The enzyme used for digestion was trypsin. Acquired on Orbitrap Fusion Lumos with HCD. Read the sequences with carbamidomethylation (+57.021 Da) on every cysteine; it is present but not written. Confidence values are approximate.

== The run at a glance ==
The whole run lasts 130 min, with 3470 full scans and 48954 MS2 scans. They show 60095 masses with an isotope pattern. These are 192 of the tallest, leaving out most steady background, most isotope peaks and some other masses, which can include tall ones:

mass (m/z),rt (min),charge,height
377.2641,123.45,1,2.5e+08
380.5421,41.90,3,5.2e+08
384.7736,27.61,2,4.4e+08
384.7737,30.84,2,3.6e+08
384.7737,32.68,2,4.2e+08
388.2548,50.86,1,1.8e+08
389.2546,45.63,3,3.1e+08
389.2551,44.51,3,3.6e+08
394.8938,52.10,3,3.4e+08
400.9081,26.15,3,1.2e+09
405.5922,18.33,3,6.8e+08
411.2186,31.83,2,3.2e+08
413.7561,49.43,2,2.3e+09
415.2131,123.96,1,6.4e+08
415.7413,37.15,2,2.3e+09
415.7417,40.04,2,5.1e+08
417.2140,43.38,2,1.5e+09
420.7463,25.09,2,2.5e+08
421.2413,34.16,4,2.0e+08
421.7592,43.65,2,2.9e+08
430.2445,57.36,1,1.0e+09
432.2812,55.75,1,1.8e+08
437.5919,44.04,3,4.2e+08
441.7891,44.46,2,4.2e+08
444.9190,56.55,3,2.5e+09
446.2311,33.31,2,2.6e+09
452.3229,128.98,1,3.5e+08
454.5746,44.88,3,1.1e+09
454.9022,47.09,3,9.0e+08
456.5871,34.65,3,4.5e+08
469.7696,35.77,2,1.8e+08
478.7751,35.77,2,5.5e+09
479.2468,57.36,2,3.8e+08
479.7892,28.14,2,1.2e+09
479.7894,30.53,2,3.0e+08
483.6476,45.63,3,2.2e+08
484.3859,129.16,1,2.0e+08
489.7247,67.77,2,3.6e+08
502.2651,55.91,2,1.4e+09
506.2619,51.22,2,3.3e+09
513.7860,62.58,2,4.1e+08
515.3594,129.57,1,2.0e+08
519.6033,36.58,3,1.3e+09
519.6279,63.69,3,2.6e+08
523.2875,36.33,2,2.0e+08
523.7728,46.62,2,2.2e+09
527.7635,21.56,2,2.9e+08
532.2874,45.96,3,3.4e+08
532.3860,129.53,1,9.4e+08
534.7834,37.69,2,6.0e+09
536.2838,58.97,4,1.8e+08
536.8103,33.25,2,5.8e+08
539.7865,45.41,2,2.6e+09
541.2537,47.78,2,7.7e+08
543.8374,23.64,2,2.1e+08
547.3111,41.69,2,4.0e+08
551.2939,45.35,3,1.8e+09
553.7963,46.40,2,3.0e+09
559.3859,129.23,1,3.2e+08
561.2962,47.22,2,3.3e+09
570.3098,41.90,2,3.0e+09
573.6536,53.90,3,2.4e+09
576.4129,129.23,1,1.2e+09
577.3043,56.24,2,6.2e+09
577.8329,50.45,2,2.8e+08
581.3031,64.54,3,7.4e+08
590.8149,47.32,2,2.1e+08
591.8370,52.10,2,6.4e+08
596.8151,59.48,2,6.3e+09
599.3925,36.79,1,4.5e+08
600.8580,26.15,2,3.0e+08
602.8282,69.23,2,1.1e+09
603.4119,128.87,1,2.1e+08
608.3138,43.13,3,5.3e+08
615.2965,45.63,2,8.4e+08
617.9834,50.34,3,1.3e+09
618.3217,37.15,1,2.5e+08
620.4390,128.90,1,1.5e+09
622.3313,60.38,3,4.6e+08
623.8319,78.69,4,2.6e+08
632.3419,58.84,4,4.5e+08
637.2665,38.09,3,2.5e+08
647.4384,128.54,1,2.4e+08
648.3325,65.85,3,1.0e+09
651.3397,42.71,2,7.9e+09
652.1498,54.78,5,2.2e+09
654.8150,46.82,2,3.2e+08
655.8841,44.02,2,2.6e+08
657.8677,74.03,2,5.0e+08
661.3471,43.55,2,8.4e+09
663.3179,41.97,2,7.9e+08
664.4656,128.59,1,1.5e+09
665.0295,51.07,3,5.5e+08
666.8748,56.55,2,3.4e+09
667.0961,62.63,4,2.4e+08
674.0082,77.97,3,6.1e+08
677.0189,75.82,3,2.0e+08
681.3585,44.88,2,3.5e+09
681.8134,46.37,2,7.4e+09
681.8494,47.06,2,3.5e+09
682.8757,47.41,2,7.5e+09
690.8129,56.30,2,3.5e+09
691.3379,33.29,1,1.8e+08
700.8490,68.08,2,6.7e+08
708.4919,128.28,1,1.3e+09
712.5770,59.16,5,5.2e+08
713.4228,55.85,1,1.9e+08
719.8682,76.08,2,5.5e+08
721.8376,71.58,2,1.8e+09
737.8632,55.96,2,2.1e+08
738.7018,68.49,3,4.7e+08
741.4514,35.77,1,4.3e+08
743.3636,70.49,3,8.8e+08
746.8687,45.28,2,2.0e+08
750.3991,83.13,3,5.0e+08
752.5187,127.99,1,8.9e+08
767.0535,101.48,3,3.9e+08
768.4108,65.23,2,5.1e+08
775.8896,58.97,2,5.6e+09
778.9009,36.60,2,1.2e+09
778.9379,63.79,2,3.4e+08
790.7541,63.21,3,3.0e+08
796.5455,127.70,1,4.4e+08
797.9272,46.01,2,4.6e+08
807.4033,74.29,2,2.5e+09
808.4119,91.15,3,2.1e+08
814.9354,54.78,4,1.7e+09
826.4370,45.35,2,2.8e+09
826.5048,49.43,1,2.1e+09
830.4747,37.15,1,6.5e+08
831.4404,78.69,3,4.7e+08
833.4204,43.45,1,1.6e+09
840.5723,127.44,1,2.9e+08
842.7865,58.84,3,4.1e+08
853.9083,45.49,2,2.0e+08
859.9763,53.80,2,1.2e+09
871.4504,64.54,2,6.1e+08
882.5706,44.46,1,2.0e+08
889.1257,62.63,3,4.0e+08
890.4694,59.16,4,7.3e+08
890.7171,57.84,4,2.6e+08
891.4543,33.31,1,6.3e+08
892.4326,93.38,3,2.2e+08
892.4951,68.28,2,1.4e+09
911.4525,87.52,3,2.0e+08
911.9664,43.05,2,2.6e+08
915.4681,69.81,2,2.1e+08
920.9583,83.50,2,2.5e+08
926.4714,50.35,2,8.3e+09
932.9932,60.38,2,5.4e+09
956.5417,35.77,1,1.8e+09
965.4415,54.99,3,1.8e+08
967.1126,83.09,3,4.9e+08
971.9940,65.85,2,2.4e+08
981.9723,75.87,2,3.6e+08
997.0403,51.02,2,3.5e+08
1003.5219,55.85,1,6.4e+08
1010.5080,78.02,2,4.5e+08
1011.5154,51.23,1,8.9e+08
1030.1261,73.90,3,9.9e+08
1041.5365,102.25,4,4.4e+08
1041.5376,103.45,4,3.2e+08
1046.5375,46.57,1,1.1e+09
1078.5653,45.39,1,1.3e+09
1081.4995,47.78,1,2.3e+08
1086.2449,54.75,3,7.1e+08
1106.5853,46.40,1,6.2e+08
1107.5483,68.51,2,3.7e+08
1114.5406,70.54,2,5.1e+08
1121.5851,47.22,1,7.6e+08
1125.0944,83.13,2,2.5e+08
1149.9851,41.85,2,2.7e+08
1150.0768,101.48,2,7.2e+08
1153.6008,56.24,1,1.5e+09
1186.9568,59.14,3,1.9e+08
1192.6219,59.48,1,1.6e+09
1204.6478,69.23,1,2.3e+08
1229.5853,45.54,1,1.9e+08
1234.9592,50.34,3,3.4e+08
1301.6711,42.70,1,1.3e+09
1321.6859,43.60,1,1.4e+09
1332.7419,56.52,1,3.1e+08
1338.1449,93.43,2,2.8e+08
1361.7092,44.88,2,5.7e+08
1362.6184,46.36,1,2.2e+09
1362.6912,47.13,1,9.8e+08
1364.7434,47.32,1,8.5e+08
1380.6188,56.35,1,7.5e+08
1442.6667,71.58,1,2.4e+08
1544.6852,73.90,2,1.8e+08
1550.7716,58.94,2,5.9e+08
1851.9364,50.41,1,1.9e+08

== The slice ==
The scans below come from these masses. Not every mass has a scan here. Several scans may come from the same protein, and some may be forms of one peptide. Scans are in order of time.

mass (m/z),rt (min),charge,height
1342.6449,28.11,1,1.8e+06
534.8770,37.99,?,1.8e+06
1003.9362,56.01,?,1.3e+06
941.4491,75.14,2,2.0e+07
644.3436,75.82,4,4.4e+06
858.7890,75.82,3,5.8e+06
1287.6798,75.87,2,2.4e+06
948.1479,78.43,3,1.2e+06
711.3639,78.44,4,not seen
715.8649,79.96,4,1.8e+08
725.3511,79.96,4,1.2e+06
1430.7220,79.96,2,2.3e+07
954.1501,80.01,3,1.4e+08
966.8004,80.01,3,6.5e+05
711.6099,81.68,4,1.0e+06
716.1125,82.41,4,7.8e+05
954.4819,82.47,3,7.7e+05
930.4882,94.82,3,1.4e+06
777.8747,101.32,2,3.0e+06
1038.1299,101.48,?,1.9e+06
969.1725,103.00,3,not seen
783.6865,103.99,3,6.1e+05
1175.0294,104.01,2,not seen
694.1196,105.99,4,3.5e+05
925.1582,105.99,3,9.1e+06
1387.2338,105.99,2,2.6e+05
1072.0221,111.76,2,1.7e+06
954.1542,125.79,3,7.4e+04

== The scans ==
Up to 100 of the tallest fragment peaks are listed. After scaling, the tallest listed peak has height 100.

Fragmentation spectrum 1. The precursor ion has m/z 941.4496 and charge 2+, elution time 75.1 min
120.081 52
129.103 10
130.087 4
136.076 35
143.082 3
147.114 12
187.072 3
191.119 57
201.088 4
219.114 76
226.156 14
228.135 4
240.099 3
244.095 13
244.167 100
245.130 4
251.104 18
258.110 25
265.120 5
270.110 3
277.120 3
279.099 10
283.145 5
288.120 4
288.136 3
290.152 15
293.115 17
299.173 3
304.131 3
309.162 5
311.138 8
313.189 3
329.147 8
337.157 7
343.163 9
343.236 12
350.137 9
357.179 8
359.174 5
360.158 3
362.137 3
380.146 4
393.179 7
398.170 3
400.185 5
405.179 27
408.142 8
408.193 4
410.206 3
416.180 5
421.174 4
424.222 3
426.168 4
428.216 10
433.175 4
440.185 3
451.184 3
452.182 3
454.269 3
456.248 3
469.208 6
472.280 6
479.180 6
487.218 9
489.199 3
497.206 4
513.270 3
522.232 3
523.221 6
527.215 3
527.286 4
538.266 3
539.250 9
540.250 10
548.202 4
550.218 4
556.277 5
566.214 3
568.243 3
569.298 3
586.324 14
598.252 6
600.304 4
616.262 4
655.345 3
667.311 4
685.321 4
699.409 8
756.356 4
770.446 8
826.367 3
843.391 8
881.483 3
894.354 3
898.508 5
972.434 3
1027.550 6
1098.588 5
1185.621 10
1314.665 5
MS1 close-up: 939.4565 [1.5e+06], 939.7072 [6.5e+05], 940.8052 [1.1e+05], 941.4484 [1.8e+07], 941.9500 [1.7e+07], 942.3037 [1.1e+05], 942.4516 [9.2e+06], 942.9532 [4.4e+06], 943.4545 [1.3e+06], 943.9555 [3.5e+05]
Candidates, best first:
#1 FAADYESAEQALNEVPK, 99%
Fragment assignments:
Imm-F 120.08
y1-H2O+ 129.10
y1-NH3+ 130.09
Imm-Y 136.08
int AA 143.08
y1+ 147.11
int AD 187.07
a2+ 191.12
int AE 201.09
b2+ 219.11
y2-H2O+ 226.16
int LN 228.14
int EQ-H2O 240.10
int NE 244.10
y2+ 244.17
int DY-CO 251.10
int EQ 258.11
int YE-CO 265.12
int ESA-H2O 270.11
int DY 279.10
int ESA 288.12
b3+ 290.15
int YE 293.12
int ALN 299.17
int AEQ-H2O 311.14
int QAL 313.19
int AEQ 329.15
int NEV 343.16
y3+ 343.24
int ADY 350.14
int LNE 357.18
int YES-H2O 362.14
int YES 380.15
int AEQA 400.19
b4+ 405.18
int DYE 408.14
int SAEQ 416.18
int AADY 421.17
int ALNE 428.22
int YESA 451.18
y4-H2O+ 454.27
int LNEV 456.25
y4+ 472.28
int ADYE 479.18
a5+ 540.25
b5+ 568.24
y5-NH3+ 569.30
y5+ 586.32
y6+ 699.41
y7+ 770.45
y8-NH3+ 881.48
y8+ 898.51
y9+ 1027.55
y10+ 1098.59
y11+ 1185.62
y12+ 1314.67

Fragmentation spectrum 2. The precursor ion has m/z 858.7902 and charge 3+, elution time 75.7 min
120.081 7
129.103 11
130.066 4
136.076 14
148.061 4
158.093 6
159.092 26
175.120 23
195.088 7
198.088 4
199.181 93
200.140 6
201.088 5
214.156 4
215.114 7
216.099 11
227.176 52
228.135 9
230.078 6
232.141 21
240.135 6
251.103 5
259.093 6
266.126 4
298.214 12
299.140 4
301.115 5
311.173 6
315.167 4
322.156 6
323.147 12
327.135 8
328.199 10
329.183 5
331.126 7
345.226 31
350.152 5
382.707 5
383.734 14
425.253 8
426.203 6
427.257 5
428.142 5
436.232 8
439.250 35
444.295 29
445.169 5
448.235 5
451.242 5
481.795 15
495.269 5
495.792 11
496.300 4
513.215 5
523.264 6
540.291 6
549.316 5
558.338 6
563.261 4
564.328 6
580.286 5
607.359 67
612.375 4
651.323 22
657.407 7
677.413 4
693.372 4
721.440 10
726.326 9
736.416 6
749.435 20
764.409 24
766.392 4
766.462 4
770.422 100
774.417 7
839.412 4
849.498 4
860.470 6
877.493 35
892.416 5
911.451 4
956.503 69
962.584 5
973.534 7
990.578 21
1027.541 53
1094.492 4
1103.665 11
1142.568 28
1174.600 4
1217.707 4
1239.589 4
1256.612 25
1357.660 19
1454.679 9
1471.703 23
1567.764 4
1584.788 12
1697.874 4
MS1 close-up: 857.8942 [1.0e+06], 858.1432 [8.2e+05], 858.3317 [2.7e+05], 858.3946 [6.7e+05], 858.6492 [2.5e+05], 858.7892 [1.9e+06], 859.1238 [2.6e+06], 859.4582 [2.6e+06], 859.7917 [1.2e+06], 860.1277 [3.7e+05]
Candidates, best first:
#1 LLAEKGHQILNTNDAWYYVLGR, 99%
Fragment assignments:
Imm-Y 136.08
y1-NH3+ 158.09
Imm-W 159.09
y1+ 175.12
int GH 195.09
int NT-H2O 198.09
a2+ 199.18
int LN-CO 200.14
int AE 201.09
y2-NH3+ 215.11
int NT 216.10
b2+ 227.18
int LN 228.14
int ND 230.08
y2+ 232.14
int HQ 266.13
b3+ 298.21
int YY-CO 299.14
int NDA 301.12
int AEK-H2O 311.17
int EKG 315.17
int WY-CO 322.16
int GHQ 323.15
int YY 327.14
y3-NH3+ 328.20
int AEK 329.18
int TND 331.13
y3+ 345.23
int WY 350.15
int YYV 426.20
b4+ 427.26
int GHQI 436.23
b8++ 439.25
y4+ 444.30
int NTND 445.17
int KGHQ 451.24
b9++ 495.79
int WYY 513.22
y5+ 607.36
b6+ 612.38
a7+ 721.44
b7+ 749.44
y6+ 770.42
b14++ 774.42
a8+ 849.50
b8-NH3+ 860.47
b8+ 877.49
y7+ 956.50
a9+ 962.58
b9+ 990.58
y8+ 1027.54
b10+ 1103.67
y9+ 1142.57
y20++ 1174.60
b11+ 1217.71
y10-NH3+ 1239.59
y10+ 1256.61
y11+ 1357.66
y12-NH3+ 1454.68
y12+ 1471.70
y13-NH3+ 1567.76
y13+ 1584.79
y14+ 1697.87

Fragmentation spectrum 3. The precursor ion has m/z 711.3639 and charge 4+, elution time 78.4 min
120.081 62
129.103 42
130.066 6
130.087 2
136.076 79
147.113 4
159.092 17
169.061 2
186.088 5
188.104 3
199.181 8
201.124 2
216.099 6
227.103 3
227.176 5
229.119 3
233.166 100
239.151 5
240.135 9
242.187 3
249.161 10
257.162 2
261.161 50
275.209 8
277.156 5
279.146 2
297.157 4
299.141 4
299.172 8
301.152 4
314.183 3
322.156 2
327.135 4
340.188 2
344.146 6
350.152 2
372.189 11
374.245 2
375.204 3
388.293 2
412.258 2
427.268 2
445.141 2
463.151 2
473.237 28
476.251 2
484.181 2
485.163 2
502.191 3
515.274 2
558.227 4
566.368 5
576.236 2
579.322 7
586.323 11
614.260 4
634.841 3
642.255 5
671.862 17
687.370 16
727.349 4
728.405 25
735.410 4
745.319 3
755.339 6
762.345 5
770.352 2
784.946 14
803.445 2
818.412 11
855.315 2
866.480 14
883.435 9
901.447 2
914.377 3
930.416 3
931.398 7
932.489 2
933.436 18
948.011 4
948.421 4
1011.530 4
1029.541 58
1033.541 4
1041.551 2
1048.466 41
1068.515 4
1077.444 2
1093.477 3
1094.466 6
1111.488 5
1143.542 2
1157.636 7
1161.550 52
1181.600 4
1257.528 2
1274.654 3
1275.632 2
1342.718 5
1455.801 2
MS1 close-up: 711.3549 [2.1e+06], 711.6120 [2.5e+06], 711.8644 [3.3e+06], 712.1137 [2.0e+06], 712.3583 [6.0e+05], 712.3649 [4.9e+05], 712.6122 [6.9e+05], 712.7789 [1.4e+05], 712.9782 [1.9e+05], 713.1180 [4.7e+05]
Candidates, best first:
#1 FLNTNGDWYYILGQKPED[Dehydrated]GGGFLKK, 80%
Fragment assignments:
Imm-F 120.08
y1-H2O+ 129.10
y1-NH3+ 130.09
Imm-Y 136.08
y1+ 147.11
Imm-W 159.09
int GQ 186.09
int NT-CO 188.10
int IL-CO 199.18
int NT 216.10
int PE 227.10
int IL 227.18
a2+ 233.17
int LK 242.19
int YI-CO 249.16
int QK 257.16
b2+ 261.16
y2+ 275.21
int YI 277.16
int YY-CO 299.14
int LGQ 299.17
int GQK 314.18
int WY-CO 322.16
int YY 327.14
int WY 350.15
b3+ 375.20
y3+ 388.29
int ILGQ 412.26
int LGQK 427.27
b4+ 476.25
y10++ 515.27
y11++ 579.32
y12-NH3++ 634.84
y13++ 671.86
y14++ 728.41
b7-NH3+ 745.32
b7+ 762.35
y15++ 784.95
y8+ 803.45
y16++ 866.48
b8-H2O+ 930.42
b8-NH3+ 931.40
y9+ 932.49
y17++ 948.01
b8+ 948.42
y10-H2O+ 1011.53
y10+ 1029.54
b9-H2O+ 1093.48
b9-NH3+ 1094.47
b9+ 1111.49
y11+ 1157.64
b10-NH3+ 1257.53
y13+ 1342.72
y14+ 1455.80

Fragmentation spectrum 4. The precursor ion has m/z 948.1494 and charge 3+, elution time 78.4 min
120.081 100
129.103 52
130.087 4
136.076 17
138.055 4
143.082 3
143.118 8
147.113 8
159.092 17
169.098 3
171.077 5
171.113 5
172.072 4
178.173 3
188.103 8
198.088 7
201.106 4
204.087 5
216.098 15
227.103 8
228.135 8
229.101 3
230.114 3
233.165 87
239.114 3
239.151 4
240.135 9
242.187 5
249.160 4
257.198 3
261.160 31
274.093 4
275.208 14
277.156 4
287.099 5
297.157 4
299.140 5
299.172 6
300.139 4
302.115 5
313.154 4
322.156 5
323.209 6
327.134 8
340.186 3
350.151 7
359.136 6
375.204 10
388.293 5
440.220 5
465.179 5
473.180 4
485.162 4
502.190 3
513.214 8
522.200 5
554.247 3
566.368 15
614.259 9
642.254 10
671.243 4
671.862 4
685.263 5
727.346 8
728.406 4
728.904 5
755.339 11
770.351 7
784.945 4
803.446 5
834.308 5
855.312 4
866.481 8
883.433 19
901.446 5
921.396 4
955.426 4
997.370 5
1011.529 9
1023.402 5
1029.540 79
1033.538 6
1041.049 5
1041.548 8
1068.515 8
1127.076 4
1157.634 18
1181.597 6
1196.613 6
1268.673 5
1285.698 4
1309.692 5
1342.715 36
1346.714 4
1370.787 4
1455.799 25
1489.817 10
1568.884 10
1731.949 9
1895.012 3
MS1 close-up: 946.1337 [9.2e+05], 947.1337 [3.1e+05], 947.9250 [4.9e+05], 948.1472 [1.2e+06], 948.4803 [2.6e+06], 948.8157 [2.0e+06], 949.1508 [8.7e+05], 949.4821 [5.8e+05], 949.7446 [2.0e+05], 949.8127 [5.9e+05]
Candidates, best first:
#1 FLNTNGDWYYILGQKPED[Dehydrated]GGGFLKK, 80%
Fragment assignments:
Imm-F 120.08
y1-H2O+ 129.10
y1-NH3+ 130.09
Imm-Y 136.08
int LG-CO 143.12
y1+ 147.11
Imm-W 159.09
int LG 171.11
int NG 172.07
int NT-CO 188.10
int NT-H2O 198.09
int NT 216.10
int PE 227.10
int LN 228.14
a2+ 233.17
int LK 242.19
int YI-CO 249.16
y2-H2O+ 257.20
b2+ 261.16
y2+ 275.21
int YI 277.16
int NGD 287.10
int YY-CO 299.14
int LGQ 299.17
int DW 302.12
int WY-CO 322.16
int YY 327.13
int WY 350.15
int GDW 359.14
b3+ 375.20
y3+ 388.29
int YYI 440.22
int DWY 465.18
int NGDW 473.18
int WYY 513.21
int GDWY 522.20
y13++ 671.86
y14++ 728.41
y14++ isotope 728.90
y15++ 784.95
y8+ 803.45
y16++ 866.48
y10-H2O+ 1011.53
y10+ 1029.54
y18++ 1041.05
y18++ isotope 1041.55
y20++ 1127.08
y11+ 1157.63
y12-NH3+ 1268.67
y12+ 1285.70
y13+ 1342.72
y14+ 1455.80
y15+ 1568.88
y16+ 1731.95
y17+ 1895.01

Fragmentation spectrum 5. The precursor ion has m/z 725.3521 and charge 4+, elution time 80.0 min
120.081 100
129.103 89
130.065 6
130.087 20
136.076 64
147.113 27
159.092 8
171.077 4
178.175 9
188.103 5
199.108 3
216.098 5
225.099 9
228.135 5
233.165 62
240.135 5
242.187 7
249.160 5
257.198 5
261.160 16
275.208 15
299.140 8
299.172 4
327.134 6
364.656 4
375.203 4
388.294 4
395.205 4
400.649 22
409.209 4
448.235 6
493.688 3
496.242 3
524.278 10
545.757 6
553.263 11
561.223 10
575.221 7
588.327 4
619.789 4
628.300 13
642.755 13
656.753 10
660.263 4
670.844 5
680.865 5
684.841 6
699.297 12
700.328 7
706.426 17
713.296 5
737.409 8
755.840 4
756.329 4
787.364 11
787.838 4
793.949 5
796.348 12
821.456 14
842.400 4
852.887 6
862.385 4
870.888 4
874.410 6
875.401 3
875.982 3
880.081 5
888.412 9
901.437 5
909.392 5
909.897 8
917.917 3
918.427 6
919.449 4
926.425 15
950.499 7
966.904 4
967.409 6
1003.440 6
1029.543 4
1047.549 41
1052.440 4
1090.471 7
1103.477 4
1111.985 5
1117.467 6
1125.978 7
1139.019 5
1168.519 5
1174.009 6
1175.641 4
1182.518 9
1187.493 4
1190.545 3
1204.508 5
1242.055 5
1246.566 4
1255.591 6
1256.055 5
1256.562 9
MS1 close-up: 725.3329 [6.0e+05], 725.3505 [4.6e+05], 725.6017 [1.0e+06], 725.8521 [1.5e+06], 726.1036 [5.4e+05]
Candidates, best first:
#1 FLNTNGDWYYILGQKPEDGGGFLKK, carrying a calcium ion in place of two protons (+37.947 Da) at an undetermined site, 90%
Fragment assignments:
Imm-F 120.08
y1-H2O+ 129.10
y1-NH3+ 130.09
Imm-Y 136.08
y1+ 147.11
Imm-W 159.09
int NT-CO 188.10
int NT 216.10
int LN 228.14
a2+ 233.17
int LK 242.19
y2-H2O+ 257.20
b2+ 261.16
y2+ 275.21
int YY-CO 299.14
int LGQ 299.17
int YY 327.13
b3+ 375.20
y3+ 388.29
y10++ 524.28
y11++ 588.33
y13++ 680.87
y7+ 706.43
y14++ 737.41
y15++ 793.95
y8+ 821.46
y23+++ 880.08
b15-NH3++ 917.92
b15++ 926.43
y9+ 950.50
y10-H2O+ 1029.54
y10+ 1047.55
b21-NH3++ 1174.01
y11+ 1175.64
b21++ 1182.52
b22++ 1256.06
b22++ isotope 1256.56

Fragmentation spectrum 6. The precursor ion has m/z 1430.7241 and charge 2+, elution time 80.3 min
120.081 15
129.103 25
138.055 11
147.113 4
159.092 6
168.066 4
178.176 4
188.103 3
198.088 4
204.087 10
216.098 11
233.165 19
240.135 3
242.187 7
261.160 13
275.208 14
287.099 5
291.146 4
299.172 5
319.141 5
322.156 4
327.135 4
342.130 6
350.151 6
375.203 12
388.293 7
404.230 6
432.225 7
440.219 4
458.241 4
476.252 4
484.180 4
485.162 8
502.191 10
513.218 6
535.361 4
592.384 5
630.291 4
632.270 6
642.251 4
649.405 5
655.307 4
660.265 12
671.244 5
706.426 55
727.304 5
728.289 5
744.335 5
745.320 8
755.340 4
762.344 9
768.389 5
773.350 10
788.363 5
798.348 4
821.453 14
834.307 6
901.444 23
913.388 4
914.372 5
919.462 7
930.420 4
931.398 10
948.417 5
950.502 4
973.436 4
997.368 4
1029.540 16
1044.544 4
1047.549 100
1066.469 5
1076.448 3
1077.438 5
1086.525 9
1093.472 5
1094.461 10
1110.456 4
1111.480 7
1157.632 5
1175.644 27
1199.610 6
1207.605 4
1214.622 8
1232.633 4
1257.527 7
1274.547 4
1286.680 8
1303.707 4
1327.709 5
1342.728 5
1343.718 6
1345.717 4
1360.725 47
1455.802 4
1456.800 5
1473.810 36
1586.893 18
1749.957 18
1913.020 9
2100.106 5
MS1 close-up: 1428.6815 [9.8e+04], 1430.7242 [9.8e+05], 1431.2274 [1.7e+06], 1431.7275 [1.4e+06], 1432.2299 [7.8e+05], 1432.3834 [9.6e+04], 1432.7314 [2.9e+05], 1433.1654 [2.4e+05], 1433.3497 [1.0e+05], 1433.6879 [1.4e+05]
Relative to scan 5, the neutral mass is about 37.95 Da lighter. The peaks in common include that scan's y1+, y2+, y3+, y7+, y8+, y9+, y10+ and y11+.
Candidates, best first:
#1 FLNTNGDWYYILGQKPEDGGGFLKK, 99%
Fragment assignments:
Imm-F 120.08
y1-H2O+ 129.10
y1+ 147.11
Imm-W 159.09
int NT-CO 188.10
int NT-H2O 198.09
int NT 216.10
a2+ 233.17
int LK 242.19
b2+ 261.16
y2+ 275.21
int NGD 287.10
int LGQ 299.17
int GGGF 319.14
int WY-CO 322.16
int YY 327.14
int PED 342.13
int WY 350.15
b3+ 375.20
y3+ 388.29
int YYI 440.22
b4-H2O+ 458.24
b4+ 476.25
int WYY 513.22
y4+ 535.36
y5+ 592.38
b6-NH3+ 630.29
y6+ 649.41
y7+ 706.43
b7-H2O+ 744.34
b7-NH3+ 745.32
b7+ 762.34
y8+ 821.45
b8-H2O+ 930.42
b8-NH3+ 931.40
b8+ 948.42
y9+ 950.50
y10-H2O+ 1029.54
y10+ 1047.55
b9-H2O+ 1093.47
b9-NH3+ 1094.46
b9+ 1111.48
y11-H2O+ 1157.63
y11+ 1175.64
b10-NH3+ 1257.53
b10+ 1274.55
y12-NH3+ 1286.68
y12+ 1303.71
y13+ 1360.73
y14-H2O+ 1455.80
y14-H2O+ isotope 1456.80
y14+ 1473.81
y15+ 1586.89
y16+ 1749.96
y17+ 1913.02

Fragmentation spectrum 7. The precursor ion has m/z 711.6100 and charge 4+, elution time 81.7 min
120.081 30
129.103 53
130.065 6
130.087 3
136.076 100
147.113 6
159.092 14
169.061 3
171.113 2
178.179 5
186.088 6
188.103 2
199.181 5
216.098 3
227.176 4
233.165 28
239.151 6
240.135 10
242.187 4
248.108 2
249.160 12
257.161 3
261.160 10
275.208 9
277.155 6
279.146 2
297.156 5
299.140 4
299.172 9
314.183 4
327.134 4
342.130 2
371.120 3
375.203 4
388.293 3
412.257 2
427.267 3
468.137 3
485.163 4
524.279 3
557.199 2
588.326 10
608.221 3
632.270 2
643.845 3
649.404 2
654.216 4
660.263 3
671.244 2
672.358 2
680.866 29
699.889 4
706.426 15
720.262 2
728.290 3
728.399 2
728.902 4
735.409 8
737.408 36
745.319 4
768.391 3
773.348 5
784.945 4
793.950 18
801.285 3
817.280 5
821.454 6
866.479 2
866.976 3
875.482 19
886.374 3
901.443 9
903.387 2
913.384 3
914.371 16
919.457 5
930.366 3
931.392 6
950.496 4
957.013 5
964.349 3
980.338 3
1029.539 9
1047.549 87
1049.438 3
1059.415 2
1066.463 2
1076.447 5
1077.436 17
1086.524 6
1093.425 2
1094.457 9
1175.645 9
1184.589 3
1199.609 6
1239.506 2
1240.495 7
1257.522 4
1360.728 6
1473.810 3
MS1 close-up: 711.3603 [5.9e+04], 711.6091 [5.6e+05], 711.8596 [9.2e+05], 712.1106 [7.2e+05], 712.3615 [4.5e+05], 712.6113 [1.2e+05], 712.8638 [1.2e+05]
Relative to scan 6, the neutral mass is about 17.02 Da lighter. Shared peaks include that scan's y6+, y7+, y8+, y9+, y10+, y11+, y13+ and y14+. Moved by the same mass: that scan's b7+ to 745.32, b8+ to 931.39, b9+ to 1094.46, b10+ to 1257.52.
Candidates, best first:
#1 FLNTN[Ammonia-loss]GDWYYILGQKPEDGGGFLKK, 70%
Fragment assignments:
Imm-F 120.08
y1-H2O+ 129.10
y1-NH3+ 130.09
Imm-Y 136.08
y1+ 147.11
Imm-W 159.09
int LG 171.11
int GQ 186.09
int NT-CO 188.10
int IL-CO 199.18
int NT 216.10
int IL 227.18
a2+ 233.17
int LK 242.19
int YI-CO 249.16
int QK 257.16
b2+ 261.16
y2+ 275.21
int YI 277.16
int YY-CO 299.14
int LGQ 299.17
int GQK 314.18
int YY 327.13
int PED 342.13
int TN[Ammonia-loss]GD 371.12
b3+ 375.20
y3+ 388.29
int ILGQ 412.26
int LGQK 427.27
y10++ 524.28
y11++ 588.33
y12-NH3++ 643.85
y6+ 649.40
y13-NH3++ 672.36
y13++ 680.87
y7+ 706.43
b7-NH3+ 728.29
y14-H2O++ 728.40
y14-NH3++ 728.90
y14++ 737.41
b7+ 745.32
y15-H2O++ 784.95
y15++ 793.95
y8+ 821.45
y16-H2O++ 866.48
y16-NH3++ 866.98
y16++ 875.48
b8-H2O+ 913.38
b8-NH3+ 914.37
b8+ 931.39
y9+ 950.50
y17++ 957.01
y10-H2O+ 1029.54
y10+ 1047.55
a9+ 1066.46
b9-H2O+ 1076.45
b9-NH3+ 1077.44
b9+ 1094.46
y11+ 1175.65
y21++ 1184.59
b10-H2O+ 1239.51
b10-NH3+ 1240.50
b10+ 1257.52
y13+ 1360.73
y14+ 1473.81

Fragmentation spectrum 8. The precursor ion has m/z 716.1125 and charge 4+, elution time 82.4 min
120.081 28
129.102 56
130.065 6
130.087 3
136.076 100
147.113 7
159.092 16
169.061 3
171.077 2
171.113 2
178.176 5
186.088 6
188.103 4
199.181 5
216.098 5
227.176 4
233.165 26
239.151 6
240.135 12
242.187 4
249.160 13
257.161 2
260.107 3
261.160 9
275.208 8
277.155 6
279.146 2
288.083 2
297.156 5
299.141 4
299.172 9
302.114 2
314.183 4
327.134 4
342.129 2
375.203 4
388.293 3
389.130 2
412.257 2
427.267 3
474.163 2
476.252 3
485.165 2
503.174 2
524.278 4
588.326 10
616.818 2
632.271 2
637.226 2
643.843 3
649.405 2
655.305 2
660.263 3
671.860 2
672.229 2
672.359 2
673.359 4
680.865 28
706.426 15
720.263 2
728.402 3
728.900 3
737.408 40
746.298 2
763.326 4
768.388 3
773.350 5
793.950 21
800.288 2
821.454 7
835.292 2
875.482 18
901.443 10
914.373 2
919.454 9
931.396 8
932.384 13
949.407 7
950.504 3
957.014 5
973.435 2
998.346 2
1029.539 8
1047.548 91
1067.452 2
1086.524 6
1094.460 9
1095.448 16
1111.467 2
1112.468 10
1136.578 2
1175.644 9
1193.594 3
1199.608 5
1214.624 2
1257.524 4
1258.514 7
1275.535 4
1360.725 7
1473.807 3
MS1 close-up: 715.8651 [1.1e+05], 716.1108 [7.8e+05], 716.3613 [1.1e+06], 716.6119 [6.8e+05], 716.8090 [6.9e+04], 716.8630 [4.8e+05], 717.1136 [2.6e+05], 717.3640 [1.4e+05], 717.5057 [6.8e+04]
Compared with scan 6, this peptide measures about 0.99 Da heavier. The peaks in common include scan 6's y6+, y7+, y8+, y9+, y10+, y11+, y13+ and y14+. Shifted by that mass: scan 6's b7+ to 763.33, b8+ to 949.41, b9+ to 1112.47, b10+ to 1275.54.
Candidates, best first:
#1 FLNTN[Deamidated]GDWYYILGQKPEDGGGFLKK, 90%
Fragment assignments:
Imm-F 120.08
y1-H2O+ 129.10
y1-NH3+ 130.09
Imm-Y 136.08
y1+ 147.11
Imm-W 159.09
int LG 171.11
int GQ 186.09
int NT-CO 188.10
int IL-CO 199.18
int NT 216.10
int IL 227.18
a2+ 233.17
int LK 242.19
int YI-CO 249.16
int QK 257.16
b2+ 261.16
y2+ 275.21
int YI 277.16
int N[Deamidated]GD 288.08
int YY-CO 299.14
int LGQ 299.17
int DW 302.11
int GQK 314.18
int YY 327.13
int PED 342.13
b3+ 375.20
y3+ 388.29
int TN[Deamidated]GD 389.13
int ILGQ 412.26
int LGQK 427.27
int N[Deamidated]GDW 474.16
b4+ 476.25
y10++ 524.28
y11++ 588.33
y12-NH3++ 643.84
y6+ 649.41
y13-H2O++ 671.86
y13-NH3++ 672.36
y13++ 680.87
y7+ 706.43
y14-H2O++ 728.40
y14-NH3++ 728.90
y14++ 737.41
b7-NH3+ 746.30
b7+ 763.33
y15++ 793.95
y8+ 821.45
y16++ 875.48
b8-H2O+ 931.40
b8-NH3+ 932.38
b8+ 949.41
y9+ 950.50
y17++ 957.01
y10-H2O+ 1029.54
y10+ 1047.55
b9-H2O+ 1094.46
b9-NH3+ 1095.45
b9+ 1112.47
y11+ 1175.64
y21++ 1193.59
b10-H2O+ 1257.52
b10-NH3+ 1258.51
b10+ 1275.54
y13+ 1360.73
y14+ 1473.81

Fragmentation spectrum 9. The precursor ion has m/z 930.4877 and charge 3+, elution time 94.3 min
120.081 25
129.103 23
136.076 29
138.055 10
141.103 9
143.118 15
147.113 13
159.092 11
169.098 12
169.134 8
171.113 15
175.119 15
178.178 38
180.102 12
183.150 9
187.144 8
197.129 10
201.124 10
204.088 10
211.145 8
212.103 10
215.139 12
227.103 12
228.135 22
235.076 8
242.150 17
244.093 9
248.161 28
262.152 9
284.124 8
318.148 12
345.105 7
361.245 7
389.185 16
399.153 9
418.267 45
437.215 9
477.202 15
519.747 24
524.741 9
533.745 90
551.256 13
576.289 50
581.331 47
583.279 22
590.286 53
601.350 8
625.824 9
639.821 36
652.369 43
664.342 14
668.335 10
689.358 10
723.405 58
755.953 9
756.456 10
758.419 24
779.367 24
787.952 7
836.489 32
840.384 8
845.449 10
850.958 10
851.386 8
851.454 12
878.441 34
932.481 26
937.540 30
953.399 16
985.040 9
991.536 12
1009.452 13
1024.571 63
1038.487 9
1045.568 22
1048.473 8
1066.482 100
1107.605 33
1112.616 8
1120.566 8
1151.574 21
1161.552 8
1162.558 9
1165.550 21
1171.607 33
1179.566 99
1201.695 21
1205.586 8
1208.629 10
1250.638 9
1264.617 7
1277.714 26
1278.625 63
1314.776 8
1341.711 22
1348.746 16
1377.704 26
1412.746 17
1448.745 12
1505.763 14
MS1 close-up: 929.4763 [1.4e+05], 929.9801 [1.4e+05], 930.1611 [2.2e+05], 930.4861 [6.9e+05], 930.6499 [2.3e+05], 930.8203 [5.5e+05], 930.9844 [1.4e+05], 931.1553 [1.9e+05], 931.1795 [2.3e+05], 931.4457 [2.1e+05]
Candidates, best first:
#1 LPETGTHDSAGLVVAGLM[Oxidation]STLAAYGLTK, 99%
Fragment assignments:
y1-H2O+ 129.10
Imm-Y 136.08
int GL-CO 143.12
y1+ 147.11
int GL 171.11
a2+ 183.15
int TL-CO 187.14
int TL-H2O 197.13
y4-NH3++ 201.12
b2+ 211.15
int TL 215.14
int PE 227.10
int VAG 228.14
int M[Oxidation]S 235.08
int AGL 242.15
y2+ 248.16
int GLM[Oxidation] 318.15
y3+ 361.25
int AGLM[Oxidation] 389.19
y4+ 418.27
b11-H2O++ 524.74
b11++ 533.75
y5+ 581.33
b12++ 590.29
b13++ 639.82
y6+ 652.37
b14++ 689.36
y7+ 723.41
y8+ 836.49
b8+ 851.39
y9+ 937.54
b10+ 1009.45
y10+ 1024.57
a11+ 1038.49
b11-H2O+ 1048.47
b11+ 1066.48
y11-CH4SO+ 1107.61
a12+ 1151.57
b12-H2O+ 1161.55
b12-H2O+ isotope 1162.56
y11+ 1171.61
b12+ 1179.57
a13+ 1250.64
y13-CH4SO+ 1277.71
b13+ 1278.63
y13+ 1341.71
y14-CH4SO+ 1348.75
b14+ 1377.70
y14+ 1412.75
b15+ 1448.75
b16+ 1505.76

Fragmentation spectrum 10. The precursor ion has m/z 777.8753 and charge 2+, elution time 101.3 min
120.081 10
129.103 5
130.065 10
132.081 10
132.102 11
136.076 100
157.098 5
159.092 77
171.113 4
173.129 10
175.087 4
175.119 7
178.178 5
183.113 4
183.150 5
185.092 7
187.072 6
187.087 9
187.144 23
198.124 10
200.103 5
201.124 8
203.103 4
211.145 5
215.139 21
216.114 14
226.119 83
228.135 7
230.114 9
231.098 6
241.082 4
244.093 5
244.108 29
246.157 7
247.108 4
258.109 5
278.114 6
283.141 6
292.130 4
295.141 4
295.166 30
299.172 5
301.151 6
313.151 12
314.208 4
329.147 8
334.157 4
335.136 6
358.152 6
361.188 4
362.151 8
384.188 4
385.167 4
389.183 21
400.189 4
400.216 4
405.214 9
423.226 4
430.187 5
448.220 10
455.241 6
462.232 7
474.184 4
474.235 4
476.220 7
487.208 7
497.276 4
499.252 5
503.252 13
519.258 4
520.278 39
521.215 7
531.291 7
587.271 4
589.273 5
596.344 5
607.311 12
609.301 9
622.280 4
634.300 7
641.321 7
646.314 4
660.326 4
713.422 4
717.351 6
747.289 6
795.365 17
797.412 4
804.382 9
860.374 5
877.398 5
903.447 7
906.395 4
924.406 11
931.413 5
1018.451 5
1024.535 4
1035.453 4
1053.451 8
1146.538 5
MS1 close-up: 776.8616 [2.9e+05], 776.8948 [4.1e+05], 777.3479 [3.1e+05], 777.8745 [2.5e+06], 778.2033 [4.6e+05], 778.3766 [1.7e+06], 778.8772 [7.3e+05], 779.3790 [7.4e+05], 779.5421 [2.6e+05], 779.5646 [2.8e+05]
Candidates, best first:
#1 GWWGYNLASPQYL, 99%
Fragment assignments:
y1+ 132.10
Imm-Y 136.08
Imm-W 159.09
a2+ 216.11
b2+ 244.11
int SPQ-H2O 295.14
y2+ 295.17
int NLA 299.17
int SPQ 313.15
int GYN 335.14
int ASPQ 384.19
int PQY 389.18
y3-H2O+ 405.21
y3+ 423.23
b3+ 430.19
int GYNL 448.22
int YNLA 462.23
b4+ 487.21
y4-NH3+ 503.25
y4+ 520.28
int WGYN 521.22
y5+ 607.31
b6-NH3+ 747.29
b7-NH3+ 860.37
b7+ 877.40
b8-NH3+ 931.41
b9-NH3+ 1018.45

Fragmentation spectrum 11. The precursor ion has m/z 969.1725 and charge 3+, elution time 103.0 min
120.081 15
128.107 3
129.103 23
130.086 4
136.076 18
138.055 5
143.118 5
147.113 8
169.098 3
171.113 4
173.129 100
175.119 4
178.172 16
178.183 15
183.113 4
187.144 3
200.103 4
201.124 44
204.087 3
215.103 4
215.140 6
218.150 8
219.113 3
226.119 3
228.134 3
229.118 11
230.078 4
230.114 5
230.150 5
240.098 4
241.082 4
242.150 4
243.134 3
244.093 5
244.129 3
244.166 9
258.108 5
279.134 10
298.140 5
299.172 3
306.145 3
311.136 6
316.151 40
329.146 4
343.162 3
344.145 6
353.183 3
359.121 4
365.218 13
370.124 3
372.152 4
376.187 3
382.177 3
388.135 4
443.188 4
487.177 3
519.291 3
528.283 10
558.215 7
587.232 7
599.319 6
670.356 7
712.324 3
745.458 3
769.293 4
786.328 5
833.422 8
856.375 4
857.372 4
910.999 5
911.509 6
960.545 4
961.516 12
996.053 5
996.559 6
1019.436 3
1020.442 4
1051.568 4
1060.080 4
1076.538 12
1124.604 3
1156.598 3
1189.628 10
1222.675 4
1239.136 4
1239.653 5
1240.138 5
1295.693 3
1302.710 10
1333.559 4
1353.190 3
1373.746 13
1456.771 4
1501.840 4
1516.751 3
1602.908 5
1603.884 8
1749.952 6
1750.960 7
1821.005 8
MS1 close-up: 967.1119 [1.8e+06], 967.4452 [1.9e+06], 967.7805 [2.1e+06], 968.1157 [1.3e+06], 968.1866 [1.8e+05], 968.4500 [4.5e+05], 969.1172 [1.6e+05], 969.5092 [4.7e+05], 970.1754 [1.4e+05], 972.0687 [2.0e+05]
Candidates, best first:
#1 TVDLDNEQAVAFTKALIDKYAAYFAK, 99%
Fragment assignments:
Imm-F 120.08
y1-H2O+ 129.10
y1-NH3+ 130.09
Imm-Y 136.08
int AV-CO 143.12
y1+ 147.11
int AV 171.11
a2+ 173.13
y3++ 183.11
int QA 200.10
b2+ 201.12
int VD 215.10
y2+ 218.15
int AF 219.11
int DL 229.12
int DN 230.08
int EQ-CO 230.11
int TK 230.15
int EQ-H2O 240.10
int AVA 242.15
int NE 244.09
int DK 244.13
int EQ 258.11
b3-H2O+ 298.14
int QAV 299.17
int YAA 306.15
int YF 311.14
b3+ 316.15
int EQA 329.15
int LDN 343.16
int DLD 344.15
int DNE 359.12
y3+ 365.22
int NEQ 372.15
int AYF 382.18
int NEQA 443.19
int DNEQ 487.18
y4+ 528.28
y5+ 599.32
y6+ 670.36
y7+ 833.42
y16++ 911.00
y16++ isotope 911.51
y17++ 960.55
y8+ 961.52
y18++ 996.05
y18++ isotope 996.56
y19-NH3++ 1051.57
y19++ 1060.08
y9+ 1076.54
y20++ 1124.60
y10+ 1189.63
y22++ 1239.14
y23++ 1295.69
y11+ 1302.71
y24++ 1353.19
y12+ 1373.75
y13+ 1501.84
y15+ 1749.95
y15+ isotope 1750.96
y16+ 1821.01

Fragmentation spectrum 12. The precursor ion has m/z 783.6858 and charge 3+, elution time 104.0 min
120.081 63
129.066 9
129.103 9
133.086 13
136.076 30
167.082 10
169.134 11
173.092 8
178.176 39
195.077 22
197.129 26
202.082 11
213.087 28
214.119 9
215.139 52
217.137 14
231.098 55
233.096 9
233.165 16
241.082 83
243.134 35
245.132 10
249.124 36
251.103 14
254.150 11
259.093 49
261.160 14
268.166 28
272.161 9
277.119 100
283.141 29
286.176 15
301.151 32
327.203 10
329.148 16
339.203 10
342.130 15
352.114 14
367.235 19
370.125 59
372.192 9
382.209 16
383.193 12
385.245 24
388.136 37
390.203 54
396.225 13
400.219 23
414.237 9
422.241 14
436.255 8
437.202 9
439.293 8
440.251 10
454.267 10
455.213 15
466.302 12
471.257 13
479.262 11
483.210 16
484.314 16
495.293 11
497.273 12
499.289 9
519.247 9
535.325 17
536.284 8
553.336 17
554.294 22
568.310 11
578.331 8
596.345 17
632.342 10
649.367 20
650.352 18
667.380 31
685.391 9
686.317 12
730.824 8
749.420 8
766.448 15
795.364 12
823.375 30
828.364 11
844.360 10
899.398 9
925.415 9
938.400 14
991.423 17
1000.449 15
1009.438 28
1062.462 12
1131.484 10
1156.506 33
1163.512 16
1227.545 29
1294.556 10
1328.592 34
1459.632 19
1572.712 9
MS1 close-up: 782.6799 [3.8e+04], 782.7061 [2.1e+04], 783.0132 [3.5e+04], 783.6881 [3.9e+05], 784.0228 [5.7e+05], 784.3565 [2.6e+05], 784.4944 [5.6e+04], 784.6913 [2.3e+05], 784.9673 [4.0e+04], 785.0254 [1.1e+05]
Candidates, best first:
#1 EEEIFELMTAFADHNKDYF, 99%
Fragment assignments:
Imm-F 120.08
Imm-Y 136.08
a2+ 231.10
b2-H2O+ 241.08
b2+ 259.09
y2+ 329.15
b3-H2O+ 370.13
int EIF-H2O 372.19
b3+ 388.14
int EIF 390.20
b4-H2O+ 483.21
int EEIF 519.25
y5+ 686.32
y6+ 823.38
y7+ 938.40
y8-H2O+ 991.42
y8+ 1009.44
y9+ 1156.51
y10+ 1227.55
y11+ 1328.59
y12+ 1459.63
y13+ 1572.71

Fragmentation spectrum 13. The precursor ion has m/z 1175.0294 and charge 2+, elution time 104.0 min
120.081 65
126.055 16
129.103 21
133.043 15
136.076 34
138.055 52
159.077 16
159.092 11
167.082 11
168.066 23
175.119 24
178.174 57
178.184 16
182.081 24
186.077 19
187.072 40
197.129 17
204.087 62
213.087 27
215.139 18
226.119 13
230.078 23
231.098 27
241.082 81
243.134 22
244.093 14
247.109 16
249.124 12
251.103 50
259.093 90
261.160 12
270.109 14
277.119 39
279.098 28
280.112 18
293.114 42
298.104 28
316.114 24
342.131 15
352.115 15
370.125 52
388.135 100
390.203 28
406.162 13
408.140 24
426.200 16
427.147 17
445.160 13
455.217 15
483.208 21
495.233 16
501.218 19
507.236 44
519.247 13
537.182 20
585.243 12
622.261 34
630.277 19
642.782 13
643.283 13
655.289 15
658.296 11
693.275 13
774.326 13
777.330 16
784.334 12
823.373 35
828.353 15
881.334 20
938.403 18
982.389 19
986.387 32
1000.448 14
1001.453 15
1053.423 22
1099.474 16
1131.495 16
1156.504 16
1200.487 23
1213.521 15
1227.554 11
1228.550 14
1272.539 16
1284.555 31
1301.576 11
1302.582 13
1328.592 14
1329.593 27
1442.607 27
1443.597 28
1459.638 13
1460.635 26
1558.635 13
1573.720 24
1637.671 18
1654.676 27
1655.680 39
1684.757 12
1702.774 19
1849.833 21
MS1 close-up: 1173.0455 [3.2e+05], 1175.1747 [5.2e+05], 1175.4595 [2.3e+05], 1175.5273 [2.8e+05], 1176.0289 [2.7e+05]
The same neutral mass as scan 12, at another charge and at about the same time. Recurring here: that scan's b2+, b3+, y6+, y7+, y9+, y10+, y11+ and y12+.
Candidates, best first:
#1 EEEIFELMTAFADHNKDYF, 99%
Fragment assignments:
Imm-F 120.08
Imm-Y 136.08
a2+ 231.10
b2-H2O+ 241.08
b2+ 259.09
b3-H2O+ 370.13
b3+ 388.14
int EIF 390.20
b4-H2O+ 483.21
int DHNK 495.23
b4+ 501.22
int EEIF 519.25
b5-H2O+ 630.28
b6+ 777.33
y6+ 823.37
y7+ 938.40
y9+ 1156.50
y10+ 1227.55
y10+ isotope 1228.55
y11+ 1328.59
y12-NH3+ 1442.61
y12-NH3+ isotope 1443.60
y12+ 1459.64

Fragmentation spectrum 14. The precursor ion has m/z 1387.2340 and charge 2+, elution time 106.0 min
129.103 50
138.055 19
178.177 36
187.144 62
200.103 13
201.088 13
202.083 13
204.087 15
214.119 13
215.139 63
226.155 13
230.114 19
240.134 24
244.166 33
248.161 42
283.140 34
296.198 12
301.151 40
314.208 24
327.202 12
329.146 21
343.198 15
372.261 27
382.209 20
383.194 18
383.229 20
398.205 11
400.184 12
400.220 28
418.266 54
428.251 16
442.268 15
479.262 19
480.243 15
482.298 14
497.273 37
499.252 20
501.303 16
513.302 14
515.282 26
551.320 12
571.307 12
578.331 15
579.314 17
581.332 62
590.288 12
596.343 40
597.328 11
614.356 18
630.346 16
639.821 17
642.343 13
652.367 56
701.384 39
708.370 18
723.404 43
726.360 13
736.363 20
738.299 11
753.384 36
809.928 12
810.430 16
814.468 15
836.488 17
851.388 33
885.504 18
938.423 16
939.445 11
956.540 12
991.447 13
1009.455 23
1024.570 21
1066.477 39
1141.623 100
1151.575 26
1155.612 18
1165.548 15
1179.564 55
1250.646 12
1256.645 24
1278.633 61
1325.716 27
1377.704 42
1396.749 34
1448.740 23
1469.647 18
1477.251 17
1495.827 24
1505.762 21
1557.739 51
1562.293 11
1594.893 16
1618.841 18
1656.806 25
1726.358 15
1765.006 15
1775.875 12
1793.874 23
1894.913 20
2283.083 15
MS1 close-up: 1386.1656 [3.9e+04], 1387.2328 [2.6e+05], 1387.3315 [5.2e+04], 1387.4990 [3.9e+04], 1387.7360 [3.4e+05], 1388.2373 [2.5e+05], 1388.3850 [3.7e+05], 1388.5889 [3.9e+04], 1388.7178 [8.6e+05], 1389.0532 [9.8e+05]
Compared with scan 9, the neutral mass is about 15.99 Da lighter. Recurring here: scan 9's b16+, y2+, y4+, y5+, y6+, y7+, y8+ and y10+. Shifted by that mass: that scan's y11+ to 1155.61, y13+ to 1325.72, y14+ to 1396.75.
Candidates, best first:
#1 LPETGTHDSAGLVVAGLMSTLAAYGLTK, 99%
Fragment assignments:
y1-H2O+ 129.10
y2+ 248.16
int VVAG 327.20
y4+ 418.27
b5-H2O+ 480.24
y5+ 581.33
y6+ 652.37
a7+ 708.37
y7+ 723.40
b7+ 736.36
b16++ 753.38
b17++ 809.93
b17++ isotope 810.43
y8+ 836.49
b8+ 851.39
b9+ 938.42
b10-H2O+ 991.45
b10+ 1009.46
y10+ 1024.57
b11+ 1066.48
a12+ 1151.58
y11+ 1155.61
b12+ 1179.56
a13+ 1250.65
b13+ 1278.63
y13+ 1325.72
b14+ 1377.70
y14+ 1396.75
b15+ 1448.74
y15+ 1495.83
b16+ 1505.76
y16+ 1594.89
b17+ 1618.84
y18+ 1765.01

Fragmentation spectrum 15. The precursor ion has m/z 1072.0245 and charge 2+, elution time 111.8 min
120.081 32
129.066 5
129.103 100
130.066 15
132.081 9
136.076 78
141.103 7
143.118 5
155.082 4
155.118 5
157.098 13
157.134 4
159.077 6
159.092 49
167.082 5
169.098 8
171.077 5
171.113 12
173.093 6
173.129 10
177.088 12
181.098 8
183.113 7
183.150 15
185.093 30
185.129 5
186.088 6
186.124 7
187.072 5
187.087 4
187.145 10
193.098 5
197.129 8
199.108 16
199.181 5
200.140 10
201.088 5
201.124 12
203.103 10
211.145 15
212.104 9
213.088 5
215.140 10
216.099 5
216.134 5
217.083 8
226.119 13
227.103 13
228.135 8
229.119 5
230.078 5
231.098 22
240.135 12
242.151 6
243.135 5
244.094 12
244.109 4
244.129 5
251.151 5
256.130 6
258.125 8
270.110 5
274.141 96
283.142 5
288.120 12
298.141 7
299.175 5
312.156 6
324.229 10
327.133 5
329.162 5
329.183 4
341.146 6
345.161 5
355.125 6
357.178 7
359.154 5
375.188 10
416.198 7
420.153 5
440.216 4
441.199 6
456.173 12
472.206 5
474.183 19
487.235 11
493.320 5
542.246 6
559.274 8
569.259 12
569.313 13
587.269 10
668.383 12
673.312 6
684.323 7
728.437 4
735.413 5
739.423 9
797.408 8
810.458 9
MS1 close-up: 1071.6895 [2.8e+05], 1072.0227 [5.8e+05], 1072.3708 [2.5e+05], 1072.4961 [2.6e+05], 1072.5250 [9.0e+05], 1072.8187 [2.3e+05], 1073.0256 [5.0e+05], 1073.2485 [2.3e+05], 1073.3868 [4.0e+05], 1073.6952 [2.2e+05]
Candidates, best first:
#1 TEGADIPIIGGMVAAWADTPSA, 90%
Fragment assignments:
y2-H2O+ 159.08
Imm-W 159.09
y2+ 177.09
a2+ 203.10
b2-H2O+ 213.09
int IGG 228.14
b2+ 231.10
int VAA 242.15
int GAD 244.09
y3-H2O+ 256.13
b3-H2O+ 270.11
y3+ 274.14
b3+ 288.12
int IPI 324.23
int AAW 329.16
b4-H2O+ 341.15
int GGMV 345.16
y4-H2O+ 357.18
b4+ 359.15
y4+ 375.19
b5-H2O+ 456.17
y5-H2O+ 472.21
b5+ 474.18
a6+ 559.27
b6-H2O+ 569.26
int PIIGGM 569.31
b6+ 587.27
b7+ 684.32
b8+ 797.41

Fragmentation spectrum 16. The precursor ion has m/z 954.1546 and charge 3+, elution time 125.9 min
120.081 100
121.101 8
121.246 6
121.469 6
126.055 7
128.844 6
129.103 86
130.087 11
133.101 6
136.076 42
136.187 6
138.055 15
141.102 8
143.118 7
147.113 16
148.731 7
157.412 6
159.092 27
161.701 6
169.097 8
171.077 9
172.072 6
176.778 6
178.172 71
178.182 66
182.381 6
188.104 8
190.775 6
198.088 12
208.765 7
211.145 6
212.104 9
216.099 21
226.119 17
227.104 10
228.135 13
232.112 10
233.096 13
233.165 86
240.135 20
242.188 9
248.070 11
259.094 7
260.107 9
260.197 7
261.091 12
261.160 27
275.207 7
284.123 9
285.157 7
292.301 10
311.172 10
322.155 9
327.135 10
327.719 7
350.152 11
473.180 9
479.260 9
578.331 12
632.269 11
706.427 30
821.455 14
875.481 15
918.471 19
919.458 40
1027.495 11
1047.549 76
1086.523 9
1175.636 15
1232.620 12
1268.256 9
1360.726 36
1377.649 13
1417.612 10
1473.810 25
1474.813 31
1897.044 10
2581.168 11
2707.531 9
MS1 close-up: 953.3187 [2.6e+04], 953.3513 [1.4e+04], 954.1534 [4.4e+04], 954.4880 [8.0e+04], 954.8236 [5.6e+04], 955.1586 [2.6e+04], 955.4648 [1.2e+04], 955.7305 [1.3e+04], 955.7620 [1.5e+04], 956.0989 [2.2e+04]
Same neutral mass as scan 6, in a different charge state, but 46 min later. Recurring here: scan 6's y1+, y2+, y7+, y8+, y10+, y11+, y13+ and y14+.
Candidates, best first:
#1 FLNTNGDWYYILGQKPEDGGGFLKK, 90%
Fragment assignments:
Imm-F 120.08
y1-H2O+ 129.10
y1-NH3+ 130.09
Imm-Y 136.08
y1+ 147.11
Imm-W 159.09
int GGG 172.07
a2+ 233.17
b2+ 261.16
y2+ 275.21
int NGDW 473.18
y7+ 706.43
y8+ 821.46
y16++ 875.48
y10+ 1047.55
y11+ 1175.64
y13+ 1360.73
y14+ 1473.81
y14+ isotope 1474.81

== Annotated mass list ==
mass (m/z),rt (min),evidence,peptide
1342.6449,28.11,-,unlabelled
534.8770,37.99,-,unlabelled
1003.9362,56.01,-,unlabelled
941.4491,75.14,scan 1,FAADYESAEQALNEVPK
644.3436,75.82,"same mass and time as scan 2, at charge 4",LLAEKGHQILNTNDAWYYVLGR
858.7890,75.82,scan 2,LLAEKGHQILNTNDAWYYVLGR
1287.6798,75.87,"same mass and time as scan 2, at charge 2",LLAEKGHQILNTNDAWYYVLGR
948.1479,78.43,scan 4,FLNTNGDWYYILGQKPED[Dehydrated]GGGFLKK (uncertain)
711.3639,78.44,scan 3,FLNTNGDWYYILGQKPED[Dehydrated]GGGFLKK (uncertain)
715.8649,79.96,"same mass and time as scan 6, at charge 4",FLNTNGDWYYILGQKPEDGGGFLKK
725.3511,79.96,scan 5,"FLNTNGDWYYILGQKPEDGGGFLKK, carrying a calcium ion in place of two protons (+37.947 Da) at an undetermined site"
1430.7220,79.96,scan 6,FLNTNGDWYYILGQKPEDGGGFLKK
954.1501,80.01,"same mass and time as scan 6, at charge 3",FLNTNGDWYYILGQKPEDGGGFLKK
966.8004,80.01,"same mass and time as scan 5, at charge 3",FLNTNGDWYYILGQKPEDGGGFLKK + a calcium ion in place of two protons (+37.947 Da) (site open)
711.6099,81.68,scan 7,FLNTN[Ammonia-loss]GDWYYILGQKPEDGGGFLKK (uncertain)
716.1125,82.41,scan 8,FLNTN[Deamidated]GDWYYILGQKPEDGGGFLKK
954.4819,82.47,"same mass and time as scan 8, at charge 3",FLNTN[Deamidated]GDWYYILGQKPEDGGGFLKK
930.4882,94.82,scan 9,LPETGTHDSAGLVVAGLM[Oxidation]STLAAYGLTK
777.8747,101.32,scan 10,GWWGYNLASPQYL
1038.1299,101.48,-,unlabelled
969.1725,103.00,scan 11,TVDLDNEQAVAFTKALIDKYAAYFAK
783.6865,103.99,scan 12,EEEIFELMTAFADHNKDYF
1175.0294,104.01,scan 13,EEEIFELMTAFADHNKDYF
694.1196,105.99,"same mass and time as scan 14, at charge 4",LPETGTHDSAGLVVAGLMSTLAAYGLTK
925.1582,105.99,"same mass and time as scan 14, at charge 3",LPETGTHDSAGLVVAGLMSTLAAYGLTK
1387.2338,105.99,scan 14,LPETGTHDSAGLVVAGLMSTLAAYGLTK
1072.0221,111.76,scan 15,TEGADIPIIGGMVAAWADTPSA
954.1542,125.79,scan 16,FLNTNGDWYYILGQKPEDGGGFLKK